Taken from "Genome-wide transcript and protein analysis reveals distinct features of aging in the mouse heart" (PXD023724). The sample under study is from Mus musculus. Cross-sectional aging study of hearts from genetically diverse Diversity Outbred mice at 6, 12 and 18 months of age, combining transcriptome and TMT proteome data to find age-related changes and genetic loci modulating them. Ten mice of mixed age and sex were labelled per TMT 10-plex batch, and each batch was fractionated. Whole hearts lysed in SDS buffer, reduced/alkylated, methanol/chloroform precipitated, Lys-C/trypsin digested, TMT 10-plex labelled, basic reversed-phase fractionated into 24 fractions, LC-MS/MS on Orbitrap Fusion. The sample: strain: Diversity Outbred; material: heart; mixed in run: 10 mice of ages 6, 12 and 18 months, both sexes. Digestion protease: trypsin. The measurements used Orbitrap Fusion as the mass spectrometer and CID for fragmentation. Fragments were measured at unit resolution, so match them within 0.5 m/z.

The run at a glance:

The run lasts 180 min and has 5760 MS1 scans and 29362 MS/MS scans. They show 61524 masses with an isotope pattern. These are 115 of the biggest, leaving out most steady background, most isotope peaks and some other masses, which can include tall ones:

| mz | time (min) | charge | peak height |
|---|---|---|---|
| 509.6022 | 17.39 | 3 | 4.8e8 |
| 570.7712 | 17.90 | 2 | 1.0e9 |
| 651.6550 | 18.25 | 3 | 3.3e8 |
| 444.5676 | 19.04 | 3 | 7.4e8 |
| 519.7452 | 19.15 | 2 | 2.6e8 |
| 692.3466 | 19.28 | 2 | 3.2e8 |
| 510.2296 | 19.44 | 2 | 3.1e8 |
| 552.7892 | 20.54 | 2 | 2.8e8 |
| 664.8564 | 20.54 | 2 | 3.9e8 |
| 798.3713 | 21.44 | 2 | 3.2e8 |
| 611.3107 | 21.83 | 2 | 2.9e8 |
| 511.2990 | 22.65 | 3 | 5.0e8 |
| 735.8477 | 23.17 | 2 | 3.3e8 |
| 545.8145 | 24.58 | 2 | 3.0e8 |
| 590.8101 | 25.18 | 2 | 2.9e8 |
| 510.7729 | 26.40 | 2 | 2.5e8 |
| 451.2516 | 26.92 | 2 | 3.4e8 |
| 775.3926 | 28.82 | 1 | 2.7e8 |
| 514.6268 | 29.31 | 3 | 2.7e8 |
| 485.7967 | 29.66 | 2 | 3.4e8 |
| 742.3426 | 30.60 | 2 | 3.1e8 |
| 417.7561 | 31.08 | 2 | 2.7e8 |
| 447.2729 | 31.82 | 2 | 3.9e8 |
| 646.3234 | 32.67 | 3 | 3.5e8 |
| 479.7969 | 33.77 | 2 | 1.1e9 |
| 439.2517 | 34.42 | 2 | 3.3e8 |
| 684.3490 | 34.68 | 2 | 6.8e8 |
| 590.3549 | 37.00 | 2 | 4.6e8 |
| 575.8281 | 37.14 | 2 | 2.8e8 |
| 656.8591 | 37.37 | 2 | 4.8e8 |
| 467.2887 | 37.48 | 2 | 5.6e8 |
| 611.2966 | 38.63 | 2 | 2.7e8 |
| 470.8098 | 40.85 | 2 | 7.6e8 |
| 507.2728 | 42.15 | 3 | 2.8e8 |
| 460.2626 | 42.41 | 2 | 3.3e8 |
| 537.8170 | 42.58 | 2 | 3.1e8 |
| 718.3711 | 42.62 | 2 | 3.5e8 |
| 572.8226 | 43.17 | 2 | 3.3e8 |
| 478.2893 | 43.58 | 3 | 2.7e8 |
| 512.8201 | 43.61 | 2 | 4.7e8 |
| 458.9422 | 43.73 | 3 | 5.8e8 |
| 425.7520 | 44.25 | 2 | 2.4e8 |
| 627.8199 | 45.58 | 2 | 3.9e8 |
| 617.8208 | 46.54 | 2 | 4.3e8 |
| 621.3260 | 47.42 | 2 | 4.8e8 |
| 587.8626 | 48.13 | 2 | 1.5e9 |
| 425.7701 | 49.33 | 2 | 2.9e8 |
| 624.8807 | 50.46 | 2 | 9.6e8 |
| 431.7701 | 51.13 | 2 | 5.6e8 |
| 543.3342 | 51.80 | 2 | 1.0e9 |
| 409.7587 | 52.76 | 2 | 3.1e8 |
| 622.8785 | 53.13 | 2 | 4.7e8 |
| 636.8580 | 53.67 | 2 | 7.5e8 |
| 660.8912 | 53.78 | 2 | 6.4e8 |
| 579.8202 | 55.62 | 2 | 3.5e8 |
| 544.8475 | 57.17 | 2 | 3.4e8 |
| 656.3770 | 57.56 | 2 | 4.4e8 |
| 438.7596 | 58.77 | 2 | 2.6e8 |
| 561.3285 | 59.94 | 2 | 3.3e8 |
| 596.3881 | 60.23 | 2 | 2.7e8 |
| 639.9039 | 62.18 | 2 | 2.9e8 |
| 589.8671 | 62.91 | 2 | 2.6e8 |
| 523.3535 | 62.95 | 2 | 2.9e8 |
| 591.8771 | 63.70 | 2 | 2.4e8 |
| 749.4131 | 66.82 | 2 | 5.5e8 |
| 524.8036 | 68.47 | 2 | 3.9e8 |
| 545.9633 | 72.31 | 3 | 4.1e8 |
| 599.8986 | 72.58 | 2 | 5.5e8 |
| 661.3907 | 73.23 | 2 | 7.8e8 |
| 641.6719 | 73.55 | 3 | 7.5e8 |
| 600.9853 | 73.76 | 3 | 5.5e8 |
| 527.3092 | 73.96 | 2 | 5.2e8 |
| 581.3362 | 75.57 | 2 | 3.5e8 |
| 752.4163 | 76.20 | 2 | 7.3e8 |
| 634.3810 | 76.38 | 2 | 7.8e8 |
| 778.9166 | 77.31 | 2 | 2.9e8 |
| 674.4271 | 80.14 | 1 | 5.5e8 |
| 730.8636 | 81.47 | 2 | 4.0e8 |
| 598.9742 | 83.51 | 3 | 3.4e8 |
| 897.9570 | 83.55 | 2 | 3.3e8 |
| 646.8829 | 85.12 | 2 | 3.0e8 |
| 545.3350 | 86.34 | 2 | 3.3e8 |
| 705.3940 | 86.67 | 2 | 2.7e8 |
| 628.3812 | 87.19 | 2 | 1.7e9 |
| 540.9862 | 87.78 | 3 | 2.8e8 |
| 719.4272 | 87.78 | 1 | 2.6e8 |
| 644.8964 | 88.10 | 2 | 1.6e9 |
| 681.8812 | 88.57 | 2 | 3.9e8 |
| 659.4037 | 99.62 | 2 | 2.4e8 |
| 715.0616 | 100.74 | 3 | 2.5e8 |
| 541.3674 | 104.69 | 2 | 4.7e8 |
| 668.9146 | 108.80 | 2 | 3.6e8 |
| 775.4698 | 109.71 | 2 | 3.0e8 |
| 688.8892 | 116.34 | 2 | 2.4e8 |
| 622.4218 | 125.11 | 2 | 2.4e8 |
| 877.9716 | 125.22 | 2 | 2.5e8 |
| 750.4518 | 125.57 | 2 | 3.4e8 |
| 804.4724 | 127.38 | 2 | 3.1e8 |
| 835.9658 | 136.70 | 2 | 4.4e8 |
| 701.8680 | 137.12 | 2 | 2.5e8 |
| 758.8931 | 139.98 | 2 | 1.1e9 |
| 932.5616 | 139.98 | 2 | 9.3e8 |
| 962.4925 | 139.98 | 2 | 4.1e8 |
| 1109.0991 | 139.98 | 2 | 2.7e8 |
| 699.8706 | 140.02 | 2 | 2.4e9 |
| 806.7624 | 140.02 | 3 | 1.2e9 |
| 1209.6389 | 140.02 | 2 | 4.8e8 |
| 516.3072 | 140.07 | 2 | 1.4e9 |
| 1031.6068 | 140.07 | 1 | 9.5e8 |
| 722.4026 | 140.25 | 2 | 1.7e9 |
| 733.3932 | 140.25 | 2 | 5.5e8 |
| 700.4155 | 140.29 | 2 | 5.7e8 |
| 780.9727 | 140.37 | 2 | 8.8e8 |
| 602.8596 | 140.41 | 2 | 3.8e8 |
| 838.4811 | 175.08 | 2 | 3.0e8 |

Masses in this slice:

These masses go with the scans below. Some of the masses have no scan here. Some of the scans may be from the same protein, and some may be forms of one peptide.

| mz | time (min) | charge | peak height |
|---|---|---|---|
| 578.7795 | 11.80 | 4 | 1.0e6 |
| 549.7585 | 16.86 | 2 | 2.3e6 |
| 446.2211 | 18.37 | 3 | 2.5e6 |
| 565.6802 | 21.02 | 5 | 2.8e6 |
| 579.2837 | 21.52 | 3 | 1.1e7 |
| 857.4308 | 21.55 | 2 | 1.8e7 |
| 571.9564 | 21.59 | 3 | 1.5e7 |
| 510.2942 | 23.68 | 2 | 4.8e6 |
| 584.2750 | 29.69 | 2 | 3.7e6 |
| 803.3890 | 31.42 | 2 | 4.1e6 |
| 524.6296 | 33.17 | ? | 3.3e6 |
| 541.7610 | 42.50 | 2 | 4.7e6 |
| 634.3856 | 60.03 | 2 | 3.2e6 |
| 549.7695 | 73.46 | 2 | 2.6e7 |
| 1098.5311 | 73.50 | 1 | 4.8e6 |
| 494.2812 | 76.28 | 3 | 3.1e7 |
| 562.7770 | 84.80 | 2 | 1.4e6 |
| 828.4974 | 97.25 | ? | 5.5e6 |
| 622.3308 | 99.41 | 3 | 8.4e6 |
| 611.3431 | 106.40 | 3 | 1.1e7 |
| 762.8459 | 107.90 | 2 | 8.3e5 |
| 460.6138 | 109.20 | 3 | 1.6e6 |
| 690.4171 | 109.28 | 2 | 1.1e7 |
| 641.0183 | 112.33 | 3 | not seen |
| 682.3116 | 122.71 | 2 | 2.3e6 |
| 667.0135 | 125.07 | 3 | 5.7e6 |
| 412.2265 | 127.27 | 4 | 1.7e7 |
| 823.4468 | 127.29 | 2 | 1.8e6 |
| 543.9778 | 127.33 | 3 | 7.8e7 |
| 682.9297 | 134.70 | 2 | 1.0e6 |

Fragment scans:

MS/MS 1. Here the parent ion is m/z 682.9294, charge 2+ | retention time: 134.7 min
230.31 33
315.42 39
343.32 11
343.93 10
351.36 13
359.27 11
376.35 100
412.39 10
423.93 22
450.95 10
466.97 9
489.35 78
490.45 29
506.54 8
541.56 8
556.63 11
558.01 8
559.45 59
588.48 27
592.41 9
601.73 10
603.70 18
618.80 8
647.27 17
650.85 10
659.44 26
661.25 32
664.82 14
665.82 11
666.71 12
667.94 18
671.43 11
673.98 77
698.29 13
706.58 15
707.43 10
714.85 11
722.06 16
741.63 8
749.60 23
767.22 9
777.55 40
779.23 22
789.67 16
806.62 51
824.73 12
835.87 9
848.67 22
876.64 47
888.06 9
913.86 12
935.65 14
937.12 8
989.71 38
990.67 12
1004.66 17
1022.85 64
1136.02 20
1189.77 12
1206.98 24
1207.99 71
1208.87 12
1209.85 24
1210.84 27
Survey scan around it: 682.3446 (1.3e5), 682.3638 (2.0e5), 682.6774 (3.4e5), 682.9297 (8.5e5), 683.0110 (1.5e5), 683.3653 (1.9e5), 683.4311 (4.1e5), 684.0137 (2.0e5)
Candidate: [+229.1629]-LSEFAVLK[+229.1629] - 99%
Marked peaks:
- a1, 315.42
- b1, 343.32
- y1, 376.35
- b2-H2O, 412.39
- y2, 489.35
- y2 iso1, 490.45
- b3, 559.45
- y3, 588.48
- y4, 659.44
- parent-H2O²⁺, 673.98
- b4, 706.58
- b5, 777.55
- y5, 806.62
- b6, 876.64
- y6, 935.65
- b7, 989.71
- b7 iso1, 990.67
- y7-H2O, 1004.66
- y7, 1022.85

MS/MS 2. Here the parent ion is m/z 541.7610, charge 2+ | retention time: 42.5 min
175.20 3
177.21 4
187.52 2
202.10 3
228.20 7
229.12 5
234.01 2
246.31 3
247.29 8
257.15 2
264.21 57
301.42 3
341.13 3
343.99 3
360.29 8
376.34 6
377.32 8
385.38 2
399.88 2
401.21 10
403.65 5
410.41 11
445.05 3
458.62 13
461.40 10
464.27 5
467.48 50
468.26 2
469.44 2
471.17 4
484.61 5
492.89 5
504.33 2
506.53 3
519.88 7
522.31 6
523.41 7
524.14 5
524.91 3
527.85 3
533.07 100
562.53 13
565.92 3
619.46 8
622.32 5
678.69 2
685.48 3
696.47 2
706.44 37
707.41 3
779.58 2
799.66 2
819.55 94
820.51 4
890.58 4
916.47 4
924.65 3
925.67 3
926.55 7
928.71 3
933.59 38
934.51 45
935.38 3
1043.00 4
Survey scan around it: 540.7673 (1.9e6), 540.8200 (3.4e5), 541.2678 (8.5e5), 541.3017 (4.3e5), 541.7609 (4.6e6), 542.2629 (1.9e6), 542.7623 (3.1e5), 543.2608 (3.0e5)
Candidate: [+229.1629]-AC[+57.0215]TGSLNM - 99%
Marked peaks:
- y2-NH3, 247.29
- y2, 264.21
- b1, 301.42
- y3-NH3, 360.29
- y3, 377.32
- b2, 461.40
- y4, 464.27
- y5-NH3, 504.33
- parent-H2O²⁺, 533.07
- b3, 562.53
- b4, 619.46
- y6, 622.32
- b5, 706.44
- b5 iso1, 707.41
- b6, 819.55
- b6 iso1, 820.51
- b7-NH3, 916.47
- b7, 933.59

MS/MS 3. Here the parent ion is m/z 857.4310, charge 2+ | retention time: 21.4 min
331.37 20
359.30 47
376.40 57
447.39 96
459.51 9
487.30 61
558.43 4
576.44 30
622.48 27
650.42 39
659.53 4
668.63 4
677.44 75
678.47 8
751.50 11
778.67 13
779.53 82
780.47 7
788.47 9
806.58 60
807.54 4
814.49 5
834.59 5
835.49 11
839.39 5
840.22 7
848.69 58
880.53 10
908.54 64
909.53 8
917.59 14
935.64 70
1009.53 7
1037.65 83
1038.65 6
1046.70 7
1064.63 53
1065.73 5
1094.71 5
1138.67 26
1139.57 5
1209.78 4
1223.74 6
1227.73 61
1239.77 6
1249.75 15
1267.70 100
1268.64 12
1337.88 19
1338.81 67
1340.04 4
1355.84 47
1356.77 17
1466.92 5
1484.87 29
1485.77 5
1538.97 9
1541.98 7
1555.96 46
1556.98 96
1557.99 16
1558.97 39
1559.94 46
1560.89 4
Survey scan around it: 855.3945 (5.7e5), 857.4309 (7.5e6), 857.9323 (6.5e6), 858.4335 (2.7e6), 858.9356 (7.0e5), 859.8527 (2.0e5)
Candidate: [+229.1629]-EQYEEETEAK[+229.1629] - 99%
Marked peaks:
- a1, 331.37
- b1, 359.30
- y1, 376.40
- y2, 447.39
- a2 or y6-H2O²⁺, 459.51
- b2, 487.30
- y3-H2O, 558.43
- y3, 576.44
- a3, 622.48
- b3, 650.42
- y4-H2O, 659.53
- y4, 677.44
- a4, 751.50
- b4, 779.53
- b4 iso1, 780.47
- y5-H2O, 788.47
- y5, 806.58
- y5 iso1, 807.54
- parent-H2O²⁺, 848.69
- a5, 880.53
- b5, 908.54
- b5 iso1, 909.53
- y6-H2O, 917.59
- y6, 935.64
- a6, 1009.53
- b6, 1037.65
- b6 iso1, 1038.65
- y7-H2O, 1046.70
- y7, 1064.63
- y7 iso1, 1065.73
- b7, 1138.67
- b7 iso1, 1139.57
- y8-H2O, 1209.78
- y8, 1227.73
- a8, 1239.77
- b8-H2O, 1249.75
- b8, 1267.70
- b8 iso1, 1268.64
- b9, 1338.81
- y9, 1355.84
- y9 iso1, 1356.77

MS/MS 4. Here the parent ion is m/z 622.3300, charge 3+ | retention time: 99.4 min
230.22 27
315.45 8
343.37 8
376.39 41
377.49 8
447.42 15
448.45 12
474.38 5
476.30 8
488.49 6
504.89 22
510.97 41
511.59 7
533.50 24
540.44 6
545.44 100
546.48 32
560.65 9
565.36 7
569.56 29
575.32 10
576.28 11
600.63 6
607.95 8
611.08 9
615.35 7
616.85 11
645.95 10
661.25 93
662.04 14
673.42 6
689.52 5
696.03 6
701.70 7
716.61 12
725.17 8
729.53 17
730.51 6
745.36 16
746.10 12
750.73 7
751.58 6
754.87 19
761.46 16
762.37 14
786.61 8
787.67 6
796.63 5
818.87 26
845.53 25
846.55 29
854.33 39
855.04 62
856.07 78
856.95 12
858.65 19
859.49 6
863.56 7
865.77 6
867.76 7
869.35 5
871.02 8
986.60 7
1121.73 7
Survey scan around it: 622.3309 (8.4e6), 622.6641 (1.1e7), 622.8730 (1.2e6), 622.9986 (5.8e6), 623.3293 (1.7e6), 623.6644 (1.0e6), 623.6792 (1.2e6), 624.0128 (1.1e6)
Candidate: unidentified

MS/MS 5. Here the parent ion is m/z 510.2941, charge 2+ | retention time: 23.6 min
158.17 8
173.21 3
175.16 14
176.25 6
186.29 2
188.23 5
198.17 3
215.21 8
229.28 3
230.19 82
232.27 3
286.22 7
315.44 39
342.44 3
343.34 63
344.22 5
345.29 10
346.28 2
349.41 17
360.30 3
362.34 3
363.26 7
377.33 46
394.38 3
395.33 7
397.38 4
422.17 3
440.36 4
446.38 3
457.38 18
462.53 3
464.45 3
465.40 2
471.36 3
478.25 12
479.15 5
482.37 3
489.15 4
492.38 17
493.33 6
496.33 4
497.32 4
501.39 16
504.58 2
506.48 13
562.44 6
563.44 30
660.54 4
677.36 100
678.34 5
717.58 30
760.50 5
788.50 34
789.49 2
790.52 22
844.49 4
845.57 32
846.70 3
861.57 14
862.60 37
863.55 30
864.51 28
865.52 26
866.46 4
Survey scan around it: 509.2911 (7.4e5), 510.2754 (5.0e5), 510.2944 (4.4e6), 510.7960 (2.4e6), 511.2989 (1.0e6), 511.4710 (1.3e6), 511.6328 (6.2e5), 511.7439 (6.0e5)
Candidate: [+229.1629]-IYGPGAGR - 99%
Marked peaks:
- y1-NH3, 158.17
- y1, 175.16
- y2-NH3, 215.21
- y2, 232.27
- y3-NH3, 286.22
- a1, 315.44
- b1, 343.34
- y4, 360.30
- y5-NH3, 440.36
- y5, 457.38
- y6-H2O, 496.33
- parent-H2O²⁺, 501.39
- b2, 506.48
- b3, 563.44
- b4, 660.54
- y7, 677.36
- y7 iso1, 678.34
- b5, 717.58
- a6, 760.50
- b6, 788.50
- b6 iso1, 789.49
- b7, 845.57
- b7 iso1, 846.70

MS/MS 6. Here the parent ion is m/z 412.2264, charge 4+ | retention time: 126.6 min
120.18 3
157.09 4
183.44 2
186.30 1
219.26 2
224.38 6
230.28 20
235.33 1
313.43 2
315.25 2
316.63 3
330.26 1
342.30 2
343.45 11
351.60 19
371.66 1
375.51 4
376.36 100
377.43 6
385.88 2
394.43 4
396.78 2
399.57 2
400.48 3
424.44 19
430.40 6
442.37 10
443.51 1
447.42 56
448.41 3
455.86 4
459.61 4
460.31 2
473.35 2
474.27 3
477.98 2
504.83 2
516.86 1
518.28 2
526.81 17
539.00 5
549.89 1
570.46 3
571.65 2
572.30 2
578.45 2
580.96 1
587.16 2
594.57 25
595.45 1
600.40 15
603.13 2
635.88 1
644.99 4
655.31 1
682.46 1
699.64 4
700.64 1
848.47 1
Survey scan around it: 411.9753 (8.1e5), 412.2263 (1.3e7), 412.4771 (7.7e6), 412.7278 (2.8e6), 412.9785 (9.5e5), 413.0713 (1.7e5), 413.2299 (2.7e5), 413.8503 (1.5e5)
Candidate: [+229.1629]-LVQEVTDFAK[+229.1629] with a calcium ion in place of two protons (+37.947 Da) (unlocalised) - 90%
Marked peaks:
- imm(F), 120.18
- y2²⁺, 224.38
- b1, 343.45
- y1, 376.36
- y1 iso1, 377.43
- b2-H2O, 424.44
- y2-NH3, 430.40
- b2, 442.37
- b2 iso1, 443.51
- y2, 447.42
- y2 iso1, 448.41
- y6²⁺, 474.27
- b7²⁺, 526.81
- y7²⁺, 539.00
- b3, 570.46
- y3, 594.57
- y3 iso1, 595.45
- b8²⁺, 600.40
- b4, 699.64
- b4 iso1, 700.64

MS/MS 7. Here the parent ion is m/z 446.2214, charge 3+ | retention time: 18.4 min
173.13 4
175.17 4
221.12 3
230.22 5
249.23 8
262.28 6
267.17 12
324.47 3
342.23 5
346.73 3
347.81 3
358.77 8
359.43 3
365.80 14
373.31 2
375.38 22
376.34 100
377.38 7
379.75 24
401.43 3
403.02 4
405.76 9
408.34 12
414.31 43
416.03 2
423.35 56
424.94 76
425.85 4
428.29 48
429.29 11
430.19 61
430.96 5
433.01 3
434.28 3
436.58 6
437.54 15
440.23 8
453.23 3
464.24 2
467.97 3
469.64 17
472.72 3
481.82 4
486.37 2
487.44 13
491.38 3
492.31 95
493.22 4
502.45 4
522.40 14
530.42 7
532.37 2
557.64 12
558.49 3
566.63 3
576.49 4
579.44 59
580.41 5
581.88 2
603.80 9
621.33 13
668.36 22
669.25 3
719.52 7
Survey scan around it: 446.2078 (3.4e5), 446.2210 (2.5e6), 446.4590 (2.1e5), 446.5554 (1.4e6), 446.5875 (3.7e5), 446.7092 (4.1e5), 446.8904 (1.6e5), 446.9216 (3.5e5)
Candidate: [+229.1629]-M[+15.9949]DEHGFISR - 99%
Marked peaks:
- y1, 175.17
- y2, 262.28
- y6²⁺, 358.77
- y3, 375.38
- b4²⁺, 379.75
- b5²⁺, 408.34
- y7²⁺, 423.35
- b6²⁺, 481.82
- b2, 492.31
- b2 iso1, 493.22
- y4, 522.40
- y5, 579.44
- y5 iso1, 580.41
- b8²⁺, 581.88
- b3, 621.33

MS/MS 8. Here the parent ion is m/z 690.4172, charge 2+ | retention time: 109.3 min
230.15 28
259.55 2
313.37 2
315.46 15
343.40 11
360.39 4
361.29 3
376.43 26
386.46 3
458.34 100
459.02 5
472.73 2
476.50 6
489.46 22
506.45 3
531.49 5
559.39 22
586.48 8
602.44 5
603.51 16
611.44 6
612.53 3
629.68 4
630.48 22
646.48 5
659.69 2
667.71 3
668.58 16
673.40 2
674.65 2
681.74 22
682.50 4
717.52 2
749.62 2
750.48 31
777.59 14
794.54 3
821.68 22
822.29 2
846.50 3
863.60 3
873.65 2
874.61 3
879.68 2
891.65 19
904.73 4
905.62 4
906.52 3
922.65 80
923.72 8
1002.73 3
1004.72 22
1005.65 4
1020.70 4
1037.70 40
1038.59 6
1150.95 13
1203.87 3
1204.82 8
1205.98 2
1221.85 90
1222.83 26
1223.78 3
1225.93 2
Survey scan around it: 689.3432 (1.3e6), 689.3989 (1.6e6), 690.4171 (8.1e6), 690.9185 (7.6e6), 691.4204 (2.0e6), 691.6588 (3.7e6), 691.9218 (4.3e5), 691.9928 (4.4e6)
Candidate: [+229.1629]-LDTAFNLK[+229.1629] - 99%
Marked peaks:
- a1, 315.46
- b1, 343.40
- y1, 376.43
- b2, 458.34
- y2, 489.46
- a3, 531.49
- b3, 559.39
- y3-NH3, 586.48
- a4, 602.44
- y3, 603.51
- b4, 630.48
- parent-H2O²⁺, 681.74
- a5, 749.62
- y4, 750.48
- b5, 777.59
- y5, 821.68
- a6, 863.60
- b6-H2O, 873.65
- b6-NH3, 874.61
- b6, 891.65
- y6-H2O, 904.73
- y6-NH3, 905.62
- y6-NH3 iso1, 906.52
- y6, 922.65
- y6 iso1, 923.72
- b7, 1004.72
- b7 iso1, 1005.65
- y7-NH3, 1020.70
- y7, 1037.70
- y7 iso1, 1038.59

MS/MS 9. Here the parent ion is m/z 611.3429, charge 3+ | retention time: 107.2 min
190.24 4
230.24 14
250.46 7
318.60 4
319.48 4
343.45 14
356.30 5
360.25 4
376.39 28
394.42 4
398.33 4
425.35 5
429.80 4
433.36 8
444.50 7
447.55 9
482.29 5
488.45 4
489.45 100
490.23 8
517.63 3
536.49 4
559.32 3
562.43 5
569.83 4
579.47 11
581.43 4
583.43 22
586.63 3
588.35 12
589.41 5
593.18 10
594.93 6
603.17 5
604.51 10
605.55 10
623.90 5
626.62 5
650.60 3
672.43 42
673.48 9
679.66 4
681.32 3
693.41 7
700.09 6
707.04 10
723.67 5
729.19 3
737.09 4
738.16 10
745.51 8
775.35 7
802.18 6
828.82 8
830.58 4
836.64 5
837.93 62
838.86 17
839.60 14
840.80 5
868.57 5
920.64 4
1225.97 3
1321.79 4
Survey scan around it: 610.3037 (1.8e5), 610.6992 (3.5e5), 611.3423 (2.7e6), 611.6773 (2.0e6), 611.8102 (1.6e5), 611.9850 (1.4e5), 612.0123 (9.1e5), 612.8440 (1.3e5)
Candidate: unassigned

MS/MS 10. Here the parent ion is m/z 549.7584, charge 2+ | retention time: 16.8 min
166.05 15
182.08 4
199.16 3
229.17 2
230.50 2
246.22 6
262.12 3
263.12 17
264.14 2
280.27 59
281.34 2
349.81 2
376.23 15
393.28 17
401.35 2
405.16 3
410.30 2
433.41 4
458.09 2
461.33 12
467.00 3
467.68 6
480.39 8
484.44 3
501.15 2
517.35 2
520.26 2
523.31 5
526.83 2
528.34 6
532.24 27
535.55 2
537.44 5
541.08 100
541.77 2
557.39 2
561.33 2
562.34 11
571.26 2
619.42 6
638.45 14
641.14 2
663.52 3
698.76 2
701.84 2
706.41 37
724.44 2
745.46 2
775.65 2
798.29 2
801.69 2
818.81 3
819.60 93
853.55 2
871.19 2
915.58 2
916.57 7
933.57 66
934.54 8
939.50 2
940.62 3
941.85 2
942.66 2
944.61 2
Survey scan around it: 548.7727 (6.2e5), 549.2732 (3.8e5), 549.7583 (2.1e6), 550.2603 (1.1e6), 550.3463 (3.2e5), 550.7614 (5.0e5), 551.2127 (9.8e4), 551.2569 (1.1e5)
Against scan 2, the neutral mass is about 15.99 Da heavier. Shared peaks include scan 2's b2, b3, b4, b5, b6 and b7. Shifted by that mass: that scan's y2 to 280.27, y3 to 393.28, y4 to 480.39, y6 to 638.45.
Candidate: [+229.1629]-AC[+57.0215]TGSLNM[+15.9949] - 99%
Marked peaks:
- y1, 166.05
- y2-H2O, 262.12
- y2-NH3, 263.12
- y2, 280.27
- y3-NH3, 376.23
- y3, 393.28
- a2, 433.41
- b2, 461.33
- y4, 480.39
- y5-NH3, 520.26
- y5, 537.44
- parent-H2O²⁺, 541.08
- b3, 562.34
- b4, 619.42
- y6, 638.45
- b5, 706.41
- y7, 798.29
- b6, 819.60
- b7-H2O, 915.58
- b7-NH3, 916.57
- b7, 933.57
- b7 iso1, 934.54

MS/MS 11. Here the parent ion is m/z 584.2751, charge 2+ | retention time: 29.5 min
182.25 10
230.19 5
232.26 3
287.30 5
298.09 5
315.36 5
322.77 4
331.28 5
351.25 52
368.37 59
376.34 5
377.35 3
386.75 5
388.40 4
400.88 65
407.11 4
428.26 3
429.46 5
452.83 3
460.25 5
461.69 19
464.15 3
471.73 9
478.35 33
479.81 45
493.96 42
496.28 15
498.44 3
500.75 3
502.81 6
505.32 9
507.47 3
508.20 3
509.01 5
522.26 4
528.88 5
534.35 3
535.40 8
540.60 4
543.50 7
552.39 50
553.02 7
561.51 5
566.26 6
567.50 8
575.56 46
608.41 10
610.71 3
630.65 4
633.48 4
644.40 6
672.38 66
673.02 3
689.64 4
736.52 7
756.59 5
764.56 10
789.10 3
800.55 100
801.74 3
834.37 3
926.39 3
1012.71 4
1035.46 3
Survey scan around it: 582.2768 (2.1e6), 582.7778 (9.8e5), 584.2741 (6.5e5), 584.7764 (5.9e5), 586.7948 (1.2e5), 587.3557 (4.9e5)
Candidate: [+229.1629]-TM[+15.9949]GHQWY - 99%
Marked peaks:
- y1, 182.25
- b1, 331.28
- y2, 368.37
- b5²⁺, 400.88
- b2, 478.35
- b6²⁺, 493.96
- y3, 496.28
- a3, 507.47
- b3, 535.40
- parent-H2O²⁺, 575.56
- y4, 633.48
- a4, 644.40
- b4, 672.38
- b5, 800.55
- b5 iso1, 801.74

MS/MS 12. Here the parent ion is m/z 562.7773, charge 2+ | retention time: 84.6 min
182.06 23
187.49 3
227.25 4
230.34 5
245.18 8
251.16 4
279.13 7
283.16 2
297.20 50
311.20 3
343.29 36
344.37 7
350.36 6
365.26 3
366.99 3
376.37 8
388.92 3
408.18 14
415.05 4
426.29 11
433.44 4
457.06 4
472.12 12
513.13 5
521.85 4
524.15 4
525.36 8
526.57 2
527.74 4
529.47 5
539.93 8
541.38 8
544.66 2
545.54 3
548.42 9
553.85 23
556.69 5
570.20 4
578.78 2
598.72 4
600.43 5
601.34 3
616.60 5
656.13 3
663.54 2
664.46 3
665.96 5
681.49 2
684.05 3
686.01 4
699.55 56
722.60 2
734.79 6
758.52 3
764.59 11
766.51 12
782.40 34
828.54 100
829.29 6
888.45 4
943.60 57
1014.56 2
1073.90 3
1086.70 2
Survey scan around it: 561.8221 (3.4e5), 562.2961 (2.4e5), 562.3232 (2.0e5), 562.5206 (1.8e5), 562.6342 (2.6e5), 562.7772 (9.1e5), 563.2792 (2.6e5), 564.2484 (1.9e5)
Candidate: [+229.1629]-LPC[+57.0215]VEDY - 98%
Marked peaks:
- y1, 182.06
- y2-H2O, 279.13
- y2, 297.20
- b1, 343.29
- y3-H2O, 408.18
- y3, 426.29
- y4, 525.36
- parent-H2O²⁺, 553.85
- b3, 600.43
- b4-H2O, 681.49
- b4, 699.55
- y6, 782.40
- b5, 828.54
- b6, 943.60

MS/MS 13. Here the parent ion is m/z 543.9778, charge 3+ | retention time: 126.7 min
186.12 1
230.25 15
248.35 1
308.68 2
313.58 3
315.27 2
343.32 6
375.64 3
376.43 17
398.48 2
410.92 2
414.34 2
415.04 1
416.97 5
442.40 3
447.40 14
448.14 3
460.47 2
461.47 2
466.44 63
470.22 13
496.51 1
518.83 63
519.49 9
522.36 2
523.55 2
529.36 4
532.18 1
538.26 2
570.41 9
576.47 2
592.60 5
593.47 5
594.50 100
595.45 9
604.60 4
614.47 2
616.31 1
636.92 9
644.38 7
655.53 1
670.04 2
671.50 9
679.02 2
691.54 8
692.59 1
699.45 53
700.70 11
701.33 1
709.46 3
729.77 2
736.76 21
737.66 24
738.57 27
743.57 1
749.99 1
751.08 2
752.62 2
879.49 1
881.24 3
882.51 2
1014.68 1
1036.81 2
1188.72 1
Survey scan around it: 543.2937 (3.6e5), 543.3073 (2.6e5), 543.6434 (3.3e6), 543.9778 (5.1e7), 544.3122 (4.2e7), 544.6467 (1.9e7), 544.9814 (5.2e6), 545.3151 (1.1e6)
Candidate: no peptide assigned

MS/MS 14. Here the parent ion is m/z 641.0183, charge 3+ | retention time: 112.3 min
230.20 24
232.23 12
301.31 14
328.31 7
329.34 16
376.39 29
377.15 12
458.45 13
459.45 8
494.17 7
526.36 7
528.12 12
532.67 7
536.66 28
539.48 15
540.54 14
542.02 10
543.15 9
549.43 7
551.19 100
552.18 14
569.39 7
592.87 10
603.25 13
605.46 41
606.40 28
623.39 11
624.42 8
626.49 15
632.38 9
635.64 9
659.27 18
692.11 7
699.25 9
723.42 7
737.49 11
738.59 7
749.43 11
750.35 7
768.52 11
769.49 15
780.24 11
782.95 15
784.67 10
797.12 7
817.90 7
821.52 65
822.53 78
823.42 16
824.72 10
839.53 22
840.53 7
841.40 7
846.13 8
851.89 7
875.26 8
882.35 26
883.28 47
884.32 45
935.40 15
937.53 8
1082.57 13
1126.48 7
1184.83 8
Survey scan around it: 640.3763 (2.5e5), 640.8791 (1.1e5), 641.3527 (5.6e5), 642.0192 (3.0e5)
Candidate: unassigned

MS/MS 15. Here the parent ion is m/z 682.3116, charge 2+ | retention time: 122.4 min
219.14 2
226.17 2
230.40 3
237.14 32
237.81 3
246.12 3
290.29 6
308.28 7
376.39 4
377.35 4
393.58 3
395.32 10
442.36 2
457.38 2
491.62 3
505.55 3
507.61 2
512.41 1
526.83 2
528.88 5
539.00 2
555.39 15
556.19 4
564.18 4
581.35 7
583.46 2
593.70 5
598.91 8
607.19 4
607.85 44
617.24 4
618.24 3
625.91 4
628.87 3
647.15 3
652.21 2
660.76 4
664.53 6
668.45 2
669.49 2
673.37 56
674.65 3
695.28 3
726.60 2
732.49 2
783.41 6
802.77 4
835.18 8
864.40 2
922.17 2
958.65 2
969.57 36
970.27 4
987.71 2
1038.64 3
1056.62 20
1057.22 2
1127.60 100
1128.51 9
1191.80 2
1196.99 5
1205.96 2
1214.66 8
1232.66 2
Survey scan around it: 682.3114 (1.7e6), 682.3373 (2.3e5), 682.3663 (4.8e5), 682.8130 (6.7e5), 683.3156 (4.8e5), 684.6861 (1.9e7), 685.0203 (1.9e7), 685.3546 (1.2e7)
Candidate: [+229.1629]-YFENWSASM - 99%
Marked peaks:
- y2-H2O, 219.14
- y2, 237.14
- y3-H2O, 290.29
- y3, 308.28
- y4, 395.32
- a2, 512.41
- y5, 581.35
- b3, 669.49
- parent-H2O²⁺, 673.37
- b4, 783.41
- b5, 969.57
- b6-H2O, 1038.64
- b6, 1056.62
- b7, 1127.60
- b7 iso1, 1128.51
- b8, 1214.66

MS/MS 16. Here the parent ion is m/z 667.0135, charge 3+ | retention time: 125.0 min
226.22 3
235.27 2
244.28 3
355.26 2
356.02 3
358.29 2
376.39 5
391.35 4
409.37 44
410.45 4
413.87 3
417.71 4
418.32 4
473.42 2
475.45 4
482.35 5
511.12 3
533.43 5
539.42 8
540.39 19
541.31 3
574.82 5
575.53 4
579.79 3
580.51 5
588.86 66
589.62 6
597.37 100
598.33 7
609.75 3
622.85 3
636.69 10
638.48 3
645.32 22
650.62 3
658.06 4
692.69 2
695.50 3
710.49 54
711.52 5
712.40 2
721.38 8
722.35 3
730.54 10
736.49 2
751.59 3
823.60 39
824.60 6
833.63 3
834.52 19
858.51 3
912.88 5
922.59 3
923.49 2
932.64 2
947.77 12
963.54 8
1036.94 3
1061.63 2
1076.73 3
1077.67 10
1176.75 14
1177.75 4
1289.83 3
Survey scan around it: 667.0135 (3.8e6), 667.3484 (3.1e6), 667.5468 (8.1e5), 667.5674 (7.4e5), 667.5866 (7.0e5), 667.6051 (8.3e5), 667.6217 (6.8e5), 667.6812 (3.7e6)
Candidate: [+229.1629]-SSEMGIENVILGMPHR - 99%
Marked peaks:
- a2, 376.39
- y3-H2O, 391.35
- y3, 409.37
- y3 iso1, 410.45
- b3, 533.43
- b8²⁺, 539.42
- y4, 540.39
- y4 iso1, 541.31
- b9²⁺, 588.86
- y5, 597.37
- y5 iso1, 598.33
- b10-H2O²⁺, 636.69
- b10²⁺, 645.32
- y6, 710.49
- y6 iso1, 711.52
- b5, 721.38
- b5 iso1, 722.35
- b12²⁺, 730.54
- y7, 823.60
- y7 iso1, 824.60
- b6, 834.52
- y8, 922.59
- y8 iso1, 923.49
- b7, 963.54
- b8, 1077.67
- b9, 1176.75
- b9 iso1, 1177.75
- b10, 1289.83

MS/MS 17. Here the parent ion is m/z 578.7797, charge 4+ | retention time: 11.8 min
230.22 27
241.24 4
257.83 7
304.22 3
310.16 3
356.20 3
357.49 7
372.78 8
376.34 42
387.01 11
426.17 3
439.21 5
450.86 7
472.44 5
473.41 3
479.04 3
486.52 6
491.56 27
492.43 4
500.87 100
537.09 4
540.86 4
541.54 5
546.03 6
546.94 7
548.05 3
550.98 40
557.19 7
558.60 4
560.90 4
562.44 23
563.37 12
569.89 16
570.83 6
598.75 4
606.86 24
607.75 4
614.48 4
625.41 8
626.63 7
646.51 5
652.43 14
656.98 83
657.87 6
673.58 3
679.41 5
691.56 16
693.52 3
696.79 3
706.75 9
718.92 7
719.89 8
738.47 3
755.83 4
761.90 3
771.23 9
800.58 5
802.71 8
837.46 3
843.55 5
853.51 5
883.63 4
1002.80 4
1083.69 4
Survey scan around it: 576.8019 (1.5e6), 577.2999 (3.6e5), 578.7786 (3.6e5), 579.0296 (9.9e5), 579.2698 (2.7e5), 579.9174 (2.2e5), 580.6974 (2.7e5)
Candidate: [+229.1629]-QREEQAEPDGTEEADK[+229.1629] plus a sodium ion in place of a proton (+21.982 Da), site not determined - 90%
Marked peaks:
- y1, 376.34
- b4²⁺, 387.01
- y2, 491.56
- y2 iso1, 492.43
- y7²⁺, 500.87
- b7²⁺, 550.98
- y3, 562.44
- y9²⁺, 606.86
- b3-H2O, 625.41
- y15³⁺, 652.43
- b9²⁺, 656.98
- y11²⁺, 706.75
- y12²⁺, 771.23
- b12²⁺, 800.58

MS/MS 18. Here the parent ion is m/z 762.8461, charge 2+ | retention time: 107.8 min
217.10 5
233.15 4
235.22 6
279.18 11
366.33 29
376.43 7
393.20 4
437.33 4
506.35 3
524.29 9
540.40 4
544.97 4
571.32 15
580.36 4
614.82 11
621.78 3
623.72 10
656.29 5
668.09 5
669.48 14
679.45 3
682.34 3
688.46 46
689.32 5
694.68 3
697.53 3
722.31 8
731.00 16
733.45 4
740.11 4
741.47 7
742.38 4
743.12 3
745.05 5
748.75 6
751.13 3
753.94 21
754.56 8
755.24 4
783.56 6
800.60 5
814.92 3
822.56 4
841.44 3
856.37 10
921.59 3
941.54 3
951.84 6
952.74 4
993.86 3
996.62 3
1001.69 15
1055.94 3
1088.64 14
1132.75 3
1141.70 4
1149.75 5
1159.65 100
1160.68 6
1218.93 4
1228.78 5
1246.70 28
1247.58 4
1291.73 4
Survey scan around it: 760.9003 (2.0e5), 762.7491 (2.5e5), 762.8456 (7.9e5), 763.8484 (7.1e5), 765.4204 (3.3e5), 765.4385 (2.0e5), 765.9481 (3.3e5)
Candidate: [+229.1629]-YFENW[+31.9898]SASM[+15.9949]I - 90%
Marked peaks:
- y2, 279.18
- y3, 366.33
- y4, 437.33
- y5-H2O, 506.35
- y5, 524.29
- b2, 540.40
- b3, 669.48
- parent-H2O²⁺, 753.94
- b4, 783.56
- y7, 856.37
- b5, 1001.69
- b6, 1088.64
- b7-H2O, 1141.70
- b7, 1159.65
- b7 iso1, 1160.68
- b8-H2O, 1228.78
- b8, 1246.70
- b8 iso1, 1247.58

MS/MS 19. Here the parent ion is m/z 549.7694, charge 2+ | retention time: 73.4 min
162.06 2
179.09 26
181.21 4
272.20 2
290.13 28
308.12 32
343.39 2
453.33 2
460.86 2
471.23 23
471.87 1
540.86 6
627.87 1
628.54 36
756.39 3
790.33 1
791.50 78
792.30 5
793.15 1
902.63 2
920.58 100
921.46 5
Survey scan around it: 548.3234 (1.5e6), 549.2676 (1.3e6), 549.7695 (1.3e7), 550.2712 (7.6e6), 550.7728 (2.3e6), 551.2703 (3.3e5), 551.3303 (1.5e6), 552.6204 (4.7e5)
Candidate: [+229.1629]-LDGLYEC[+57.0215] - 98%
Marked peaks:
- y1, 179.09
- y2-H2O, 290.13
- y2, 308.12
- b1, 343.39
- y3-H2O, 453.33
- y3, 471.23
- parent-H2O²⁺, 540.86
- b4, 628.54
- y6, 756.39
- b5, 791.50
- b5 iso1, 792.30
- b6-H2O, 902.63
- b6, 920.58
- b6 iso1, 921.46

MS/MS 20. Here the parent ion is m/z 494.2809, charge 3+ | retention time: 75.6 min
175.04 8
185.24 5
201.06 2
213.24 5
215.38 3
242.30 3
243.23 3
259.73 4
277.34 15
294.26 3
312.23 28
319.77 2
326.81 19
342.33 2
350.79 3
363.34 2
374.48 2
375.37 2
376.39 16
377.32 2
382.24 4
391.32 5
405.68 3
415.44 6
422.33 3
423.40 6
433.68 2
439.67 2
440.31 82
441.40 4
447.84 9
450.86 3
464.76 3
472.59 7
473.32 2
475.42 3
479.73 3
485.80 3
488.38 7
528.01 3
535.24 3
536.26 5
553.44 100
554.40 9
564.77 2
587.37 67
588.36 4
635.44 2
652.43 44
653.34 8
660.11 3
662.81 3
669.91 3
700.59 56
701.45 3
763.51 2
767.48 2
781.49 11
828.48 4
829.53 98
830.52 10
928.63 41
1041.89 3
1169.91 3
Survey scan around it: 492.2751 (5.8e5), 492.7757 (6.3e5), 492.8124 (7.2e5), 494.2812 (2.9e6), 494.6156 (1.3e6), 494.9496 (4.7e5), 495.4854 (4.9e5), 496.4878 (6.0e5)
Candidate: [+229.1629]-LEDLEVIQHR - 99%
Marked peaks:
- y4²⁺, 277.34
- y2, 312.23
- y5²⁺, 326.81
- y6²⁺, 391.32
- b5²⁺, 415.44
- y3-H2O, 422.33
- y3, 440.31
- y3 iso1, 441.40
- y7²⁺, 447.84
- y4, 553.44
- y4 iso1, 554.40
- b3, 587.37
- b3 iso1, 588.36
- y5-NH3, 635.44
- y5, 652.43
- y5 iso1, 653.34
- b4, 700.59
- b4 iso1, 701.45
- y6-H2O, 763.51
- y6, 781.49
- b5, 829.53
- b5 iso1, 830.52
- b6, 928.63

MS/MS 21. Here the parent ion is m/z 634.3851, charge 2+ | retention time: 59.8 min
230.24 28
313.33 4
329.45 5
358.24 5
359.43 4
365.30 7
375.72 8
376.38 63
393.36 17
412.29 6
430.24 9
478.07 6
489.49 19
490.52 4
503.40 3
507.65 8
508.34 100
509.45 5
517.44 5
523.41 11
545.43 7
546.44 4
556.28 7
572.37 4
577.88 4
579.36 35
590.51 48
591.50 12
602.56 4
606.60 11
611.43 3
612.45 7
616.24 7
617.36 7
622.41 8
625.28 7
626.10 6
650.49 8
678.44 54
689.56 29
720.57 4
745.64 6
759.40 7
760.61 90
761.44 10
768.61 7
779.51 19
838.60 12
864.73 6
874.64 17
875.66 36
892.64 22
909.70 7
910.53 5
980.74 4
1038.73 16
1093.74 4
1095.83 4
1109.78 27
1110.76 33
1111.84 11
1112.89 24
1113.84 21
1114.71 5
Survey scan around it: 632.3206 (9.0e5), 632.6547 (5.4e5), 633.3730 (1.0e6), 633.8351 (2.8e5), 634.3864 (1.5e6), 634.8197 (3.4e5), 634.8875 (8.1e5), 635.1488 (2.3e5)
Candidate: [+229.1629]-YDAVTIK[+229.1629] - 99%
Marked peaks:
- a1, 365.30
- y1, 376.38
- b1, 393.36
- y2, 489.49
- y2 iso1, 490.52
- b2, 508.34
- b2 iso1, 509.45
- b3, 579.36
- y3, 590.51
- y3 iso1, 591.50
- a4, 650.49
- b4, 678.44
- y4, 689.56
- y5, 760.61
- y5 iso1, 761.44
- b5, 779.51
- b6-H2O, 874.64
- y6, 875.66
- b6, 892.64

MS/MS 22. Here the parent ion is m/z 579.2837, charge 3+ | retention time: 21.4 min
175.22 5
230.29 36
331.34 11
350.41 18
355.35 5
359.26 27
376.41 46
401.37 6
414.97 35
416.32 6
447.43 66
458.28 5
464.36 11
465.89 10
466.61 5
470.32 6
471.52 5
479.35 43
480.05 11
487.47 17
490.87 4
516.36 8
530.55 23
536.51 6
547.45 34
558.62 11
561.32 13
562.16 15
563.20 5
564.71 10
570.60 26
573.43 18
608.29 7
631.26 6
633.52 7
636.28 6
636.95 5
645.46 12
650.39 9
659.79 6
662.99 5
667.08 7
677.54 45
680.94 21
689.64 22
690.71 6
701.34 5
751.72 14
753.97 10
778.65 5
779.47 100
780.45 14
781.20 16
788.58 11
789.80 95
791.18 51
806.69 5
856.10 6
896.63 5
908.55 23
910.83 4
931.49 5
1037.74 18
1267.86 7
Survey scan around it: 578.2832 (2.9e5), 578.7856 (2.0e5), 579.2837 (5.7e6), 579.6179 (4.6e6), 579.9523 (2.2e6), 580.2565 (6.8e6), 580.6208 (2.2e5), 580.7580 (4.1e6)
Against scan 3, the neutral mass is about 21.98 Da heavier. The peaks in common include that scan's b1, b2, b3, b4, b5, y1, y2 and y4.
Candidate: [+229.1629]-EQYEEETEAK[+229.1629] and a sodium ion in place of a proton (+21.982 Da), position not fixed by the fragments - 90%
Marked peaks:
- a1, 331.34
- b1, 359.26
- y1, 376.41
- y5²⁺, 414.97
- y2, 447.43
- y6²⁺, 479.35
- b2, 487.47
- b6²⁺, 530.55
- parent-H2O³⁺, 573.43
- b3-NH3, 633.52
- b8²⁺, 645.46
- b3, 650.39
- y4, 677.54
- y9²⁺, 689.64
- b4, 779.47
- b4 iso1, 780.45
- b5, 908.55

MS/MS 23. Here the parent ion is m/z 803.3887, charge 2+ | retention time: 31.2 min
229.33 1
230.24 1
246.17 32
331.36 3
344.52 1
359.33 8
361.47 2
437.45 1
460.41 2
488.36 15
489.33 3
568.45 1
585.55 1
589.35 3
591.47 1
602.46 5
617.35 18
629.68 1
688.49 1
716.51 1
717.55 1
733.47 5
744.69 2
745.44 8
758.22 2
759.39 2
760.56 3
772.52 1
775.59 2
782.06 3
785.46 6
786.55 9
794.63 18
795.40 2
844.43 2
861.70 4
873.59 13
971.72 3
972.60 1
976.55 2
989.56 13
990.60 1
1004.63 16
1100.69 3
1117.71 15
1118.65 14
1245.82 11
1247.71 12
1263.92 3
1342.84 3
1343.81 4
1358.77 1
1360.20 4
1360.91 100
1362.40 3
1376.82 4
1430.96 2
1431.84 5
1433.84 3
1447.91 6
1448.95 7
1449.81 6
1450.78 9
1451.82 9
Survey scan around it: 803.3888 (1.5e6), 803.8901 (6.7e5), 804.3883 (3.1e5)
Candidate: [+229.1629]-EEEQQMLQDAR - 99%
Marked peaks:
- y2, 246.17
- a1, 331.36
- b1, 359.33
- a2, 460.41
- b2, 488.36
- y4, 489.33
- a3, 589.35
- y5, 602.46
- b3, 617.35
- y6, 733.47
- b4, 745.44
- parent-H2O²⁺, 794.63
- b5, 873.59
- y8-H2O, 971.72
- y8, 989.56
- y8 iso1, 990.60
- b6, 1004.63
- b7, 1117.71
- y9, 1118.65
- b8, 1245.82
- y10, 1247.71
- b9-H2O, 1342.84
- b9-NH3, 1343.81
- b9, 1360.91
- b10, 1431.84

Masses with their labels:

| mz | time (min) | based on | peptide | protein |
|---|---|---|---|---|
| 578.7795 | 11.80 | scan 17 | [+229.1629]-QREEQAEPDGTEEADK[+229.1629] + a sodium ion in place of a proton (+21.982 Da) (site open) | Myh7 |
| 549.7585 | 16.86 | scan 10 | [+229.1629]-AC[+57.0215]TGSLNM[+15.9949] | Pdlim5 (or a close relative) |
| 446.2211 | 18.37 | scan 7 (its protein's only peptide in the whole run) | [+229.1629]-M[+15.9949]DEHGFISR | Hspb3 (rests on one peptide) |
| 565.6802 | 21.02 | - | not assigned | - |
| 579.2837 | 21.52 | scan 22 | [+229.1629]-EQYEEETEAK[+229.1629] + a sodium ion in place of a proton (+21.982 Da) (site open) | Myh7 |
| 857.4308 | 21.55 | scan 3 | [+229.1629]-EQYEEETEAK[+229.1629] | Myh7 |
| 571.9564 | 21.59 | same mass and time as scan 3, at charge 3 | [+229.1629]-EQYEEETEAK[+229.1629] | Myh7 |
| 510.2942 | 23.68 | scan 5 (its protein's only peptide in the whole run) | [+229.1629]-IYGPGAGR | Cd5l (rests on one peptide) |
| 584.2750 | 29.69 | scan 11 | [+229.1629]-TM[+15.9949]GHQWY | Mtco2 |
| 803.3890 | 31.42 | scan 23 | [+229.1629]-EEEQQMLQDAR | Ppp1r12b |
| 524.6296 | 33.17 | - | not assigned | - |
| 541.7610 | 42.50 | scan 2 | [+229.1629]-AC[+57.0215]TGSLNM | Pdlim5 (or a close relative) |
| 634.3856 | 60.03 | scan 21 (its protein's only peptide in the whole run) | [+229.1629]-YDAVTIK[+229.1629] | S2bpcox16 (rests on one peptide) |
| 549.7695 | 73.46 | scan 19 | [+229.1629]-LDGLYEC[+57.0215] | Sdhb |
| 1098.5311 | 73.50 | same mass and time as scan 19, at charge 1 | [+229.1629]-LDGLYEC[+57.0215] | Sdhb |
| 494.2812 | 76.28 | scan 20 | [+229.1629]-LEDLEVIQHR | Sptbn1 |
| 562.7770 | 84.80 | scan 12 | [+229.1629]-LPC[+57.0215]VEDY | Alb |
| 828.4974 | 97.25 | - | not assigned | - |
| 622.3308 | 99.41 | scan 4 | not assigned | - |
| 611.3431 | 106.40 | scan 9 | not assigned | - |
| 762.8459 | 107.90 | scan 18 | [+229.1629]-YFENW[+31.9898]SASM[+15.9949]I | Mtco2 |
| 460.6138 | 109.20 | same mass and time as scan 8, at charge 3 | [+229.1629]-LDTAFNLK[+229.1629] | Ogdhl |
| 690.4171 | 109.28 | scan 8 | [+229.1629]-LDTAFNLK[+229.1629] | Ogdhl |
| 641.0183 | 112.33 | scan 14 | not assigned | - |
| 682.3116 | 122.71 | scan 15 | [+229.1629]-YFENWSASM | Mtco2 |
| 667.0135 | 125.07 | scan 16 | [+229.1629]-SSEMGIENVILGMPHR | Ogdhl |
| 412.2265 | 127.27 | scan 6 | [+229.1629]-LVQEVTDFAK[+229.1629] plus a calcium ion in place of two protons (+37.947 Da), site not determined | Alb |
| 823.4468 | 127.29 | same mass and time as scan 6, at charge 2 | [+229.1629]-LVQEVTDFAK[+229.1629] with a calcium ion in place of two protons (+37.947 Da) (unlocalised) | Alb |
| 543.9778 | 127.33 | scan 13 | not assigned | - |
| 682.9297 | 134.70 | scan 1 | [+229.1629]-LSEFAVLK[+229.1629] | Syne1 |

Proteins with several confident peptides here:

- Scans 3, 17 and 22: 2 peptides of Myosin-7 (Myh7, Q91Z83). These scans cover residues 368-383 and 1345-1354 of its 1935 residues.
- Scans 6 and 12: 2 peptides of Albumin (Alb, P07724). These scans cover residues 66-75 and 470-476 of its 608 residues.
- Scans 8 and 16: 2 peptides of 2-oxoglutarate dehydrogenase-like, mitochondrial (Ogdhl, B2RXT3). These scans cover residues 284-299 and 996-1003 of its 1010 residues.
- Scans 11, 15 and 18: 3 peptides of Cytochrome c oxidase subunit 2 (Mtco2, P00405). These scans cover residues 99-105 and 218-227 of its 227 residues.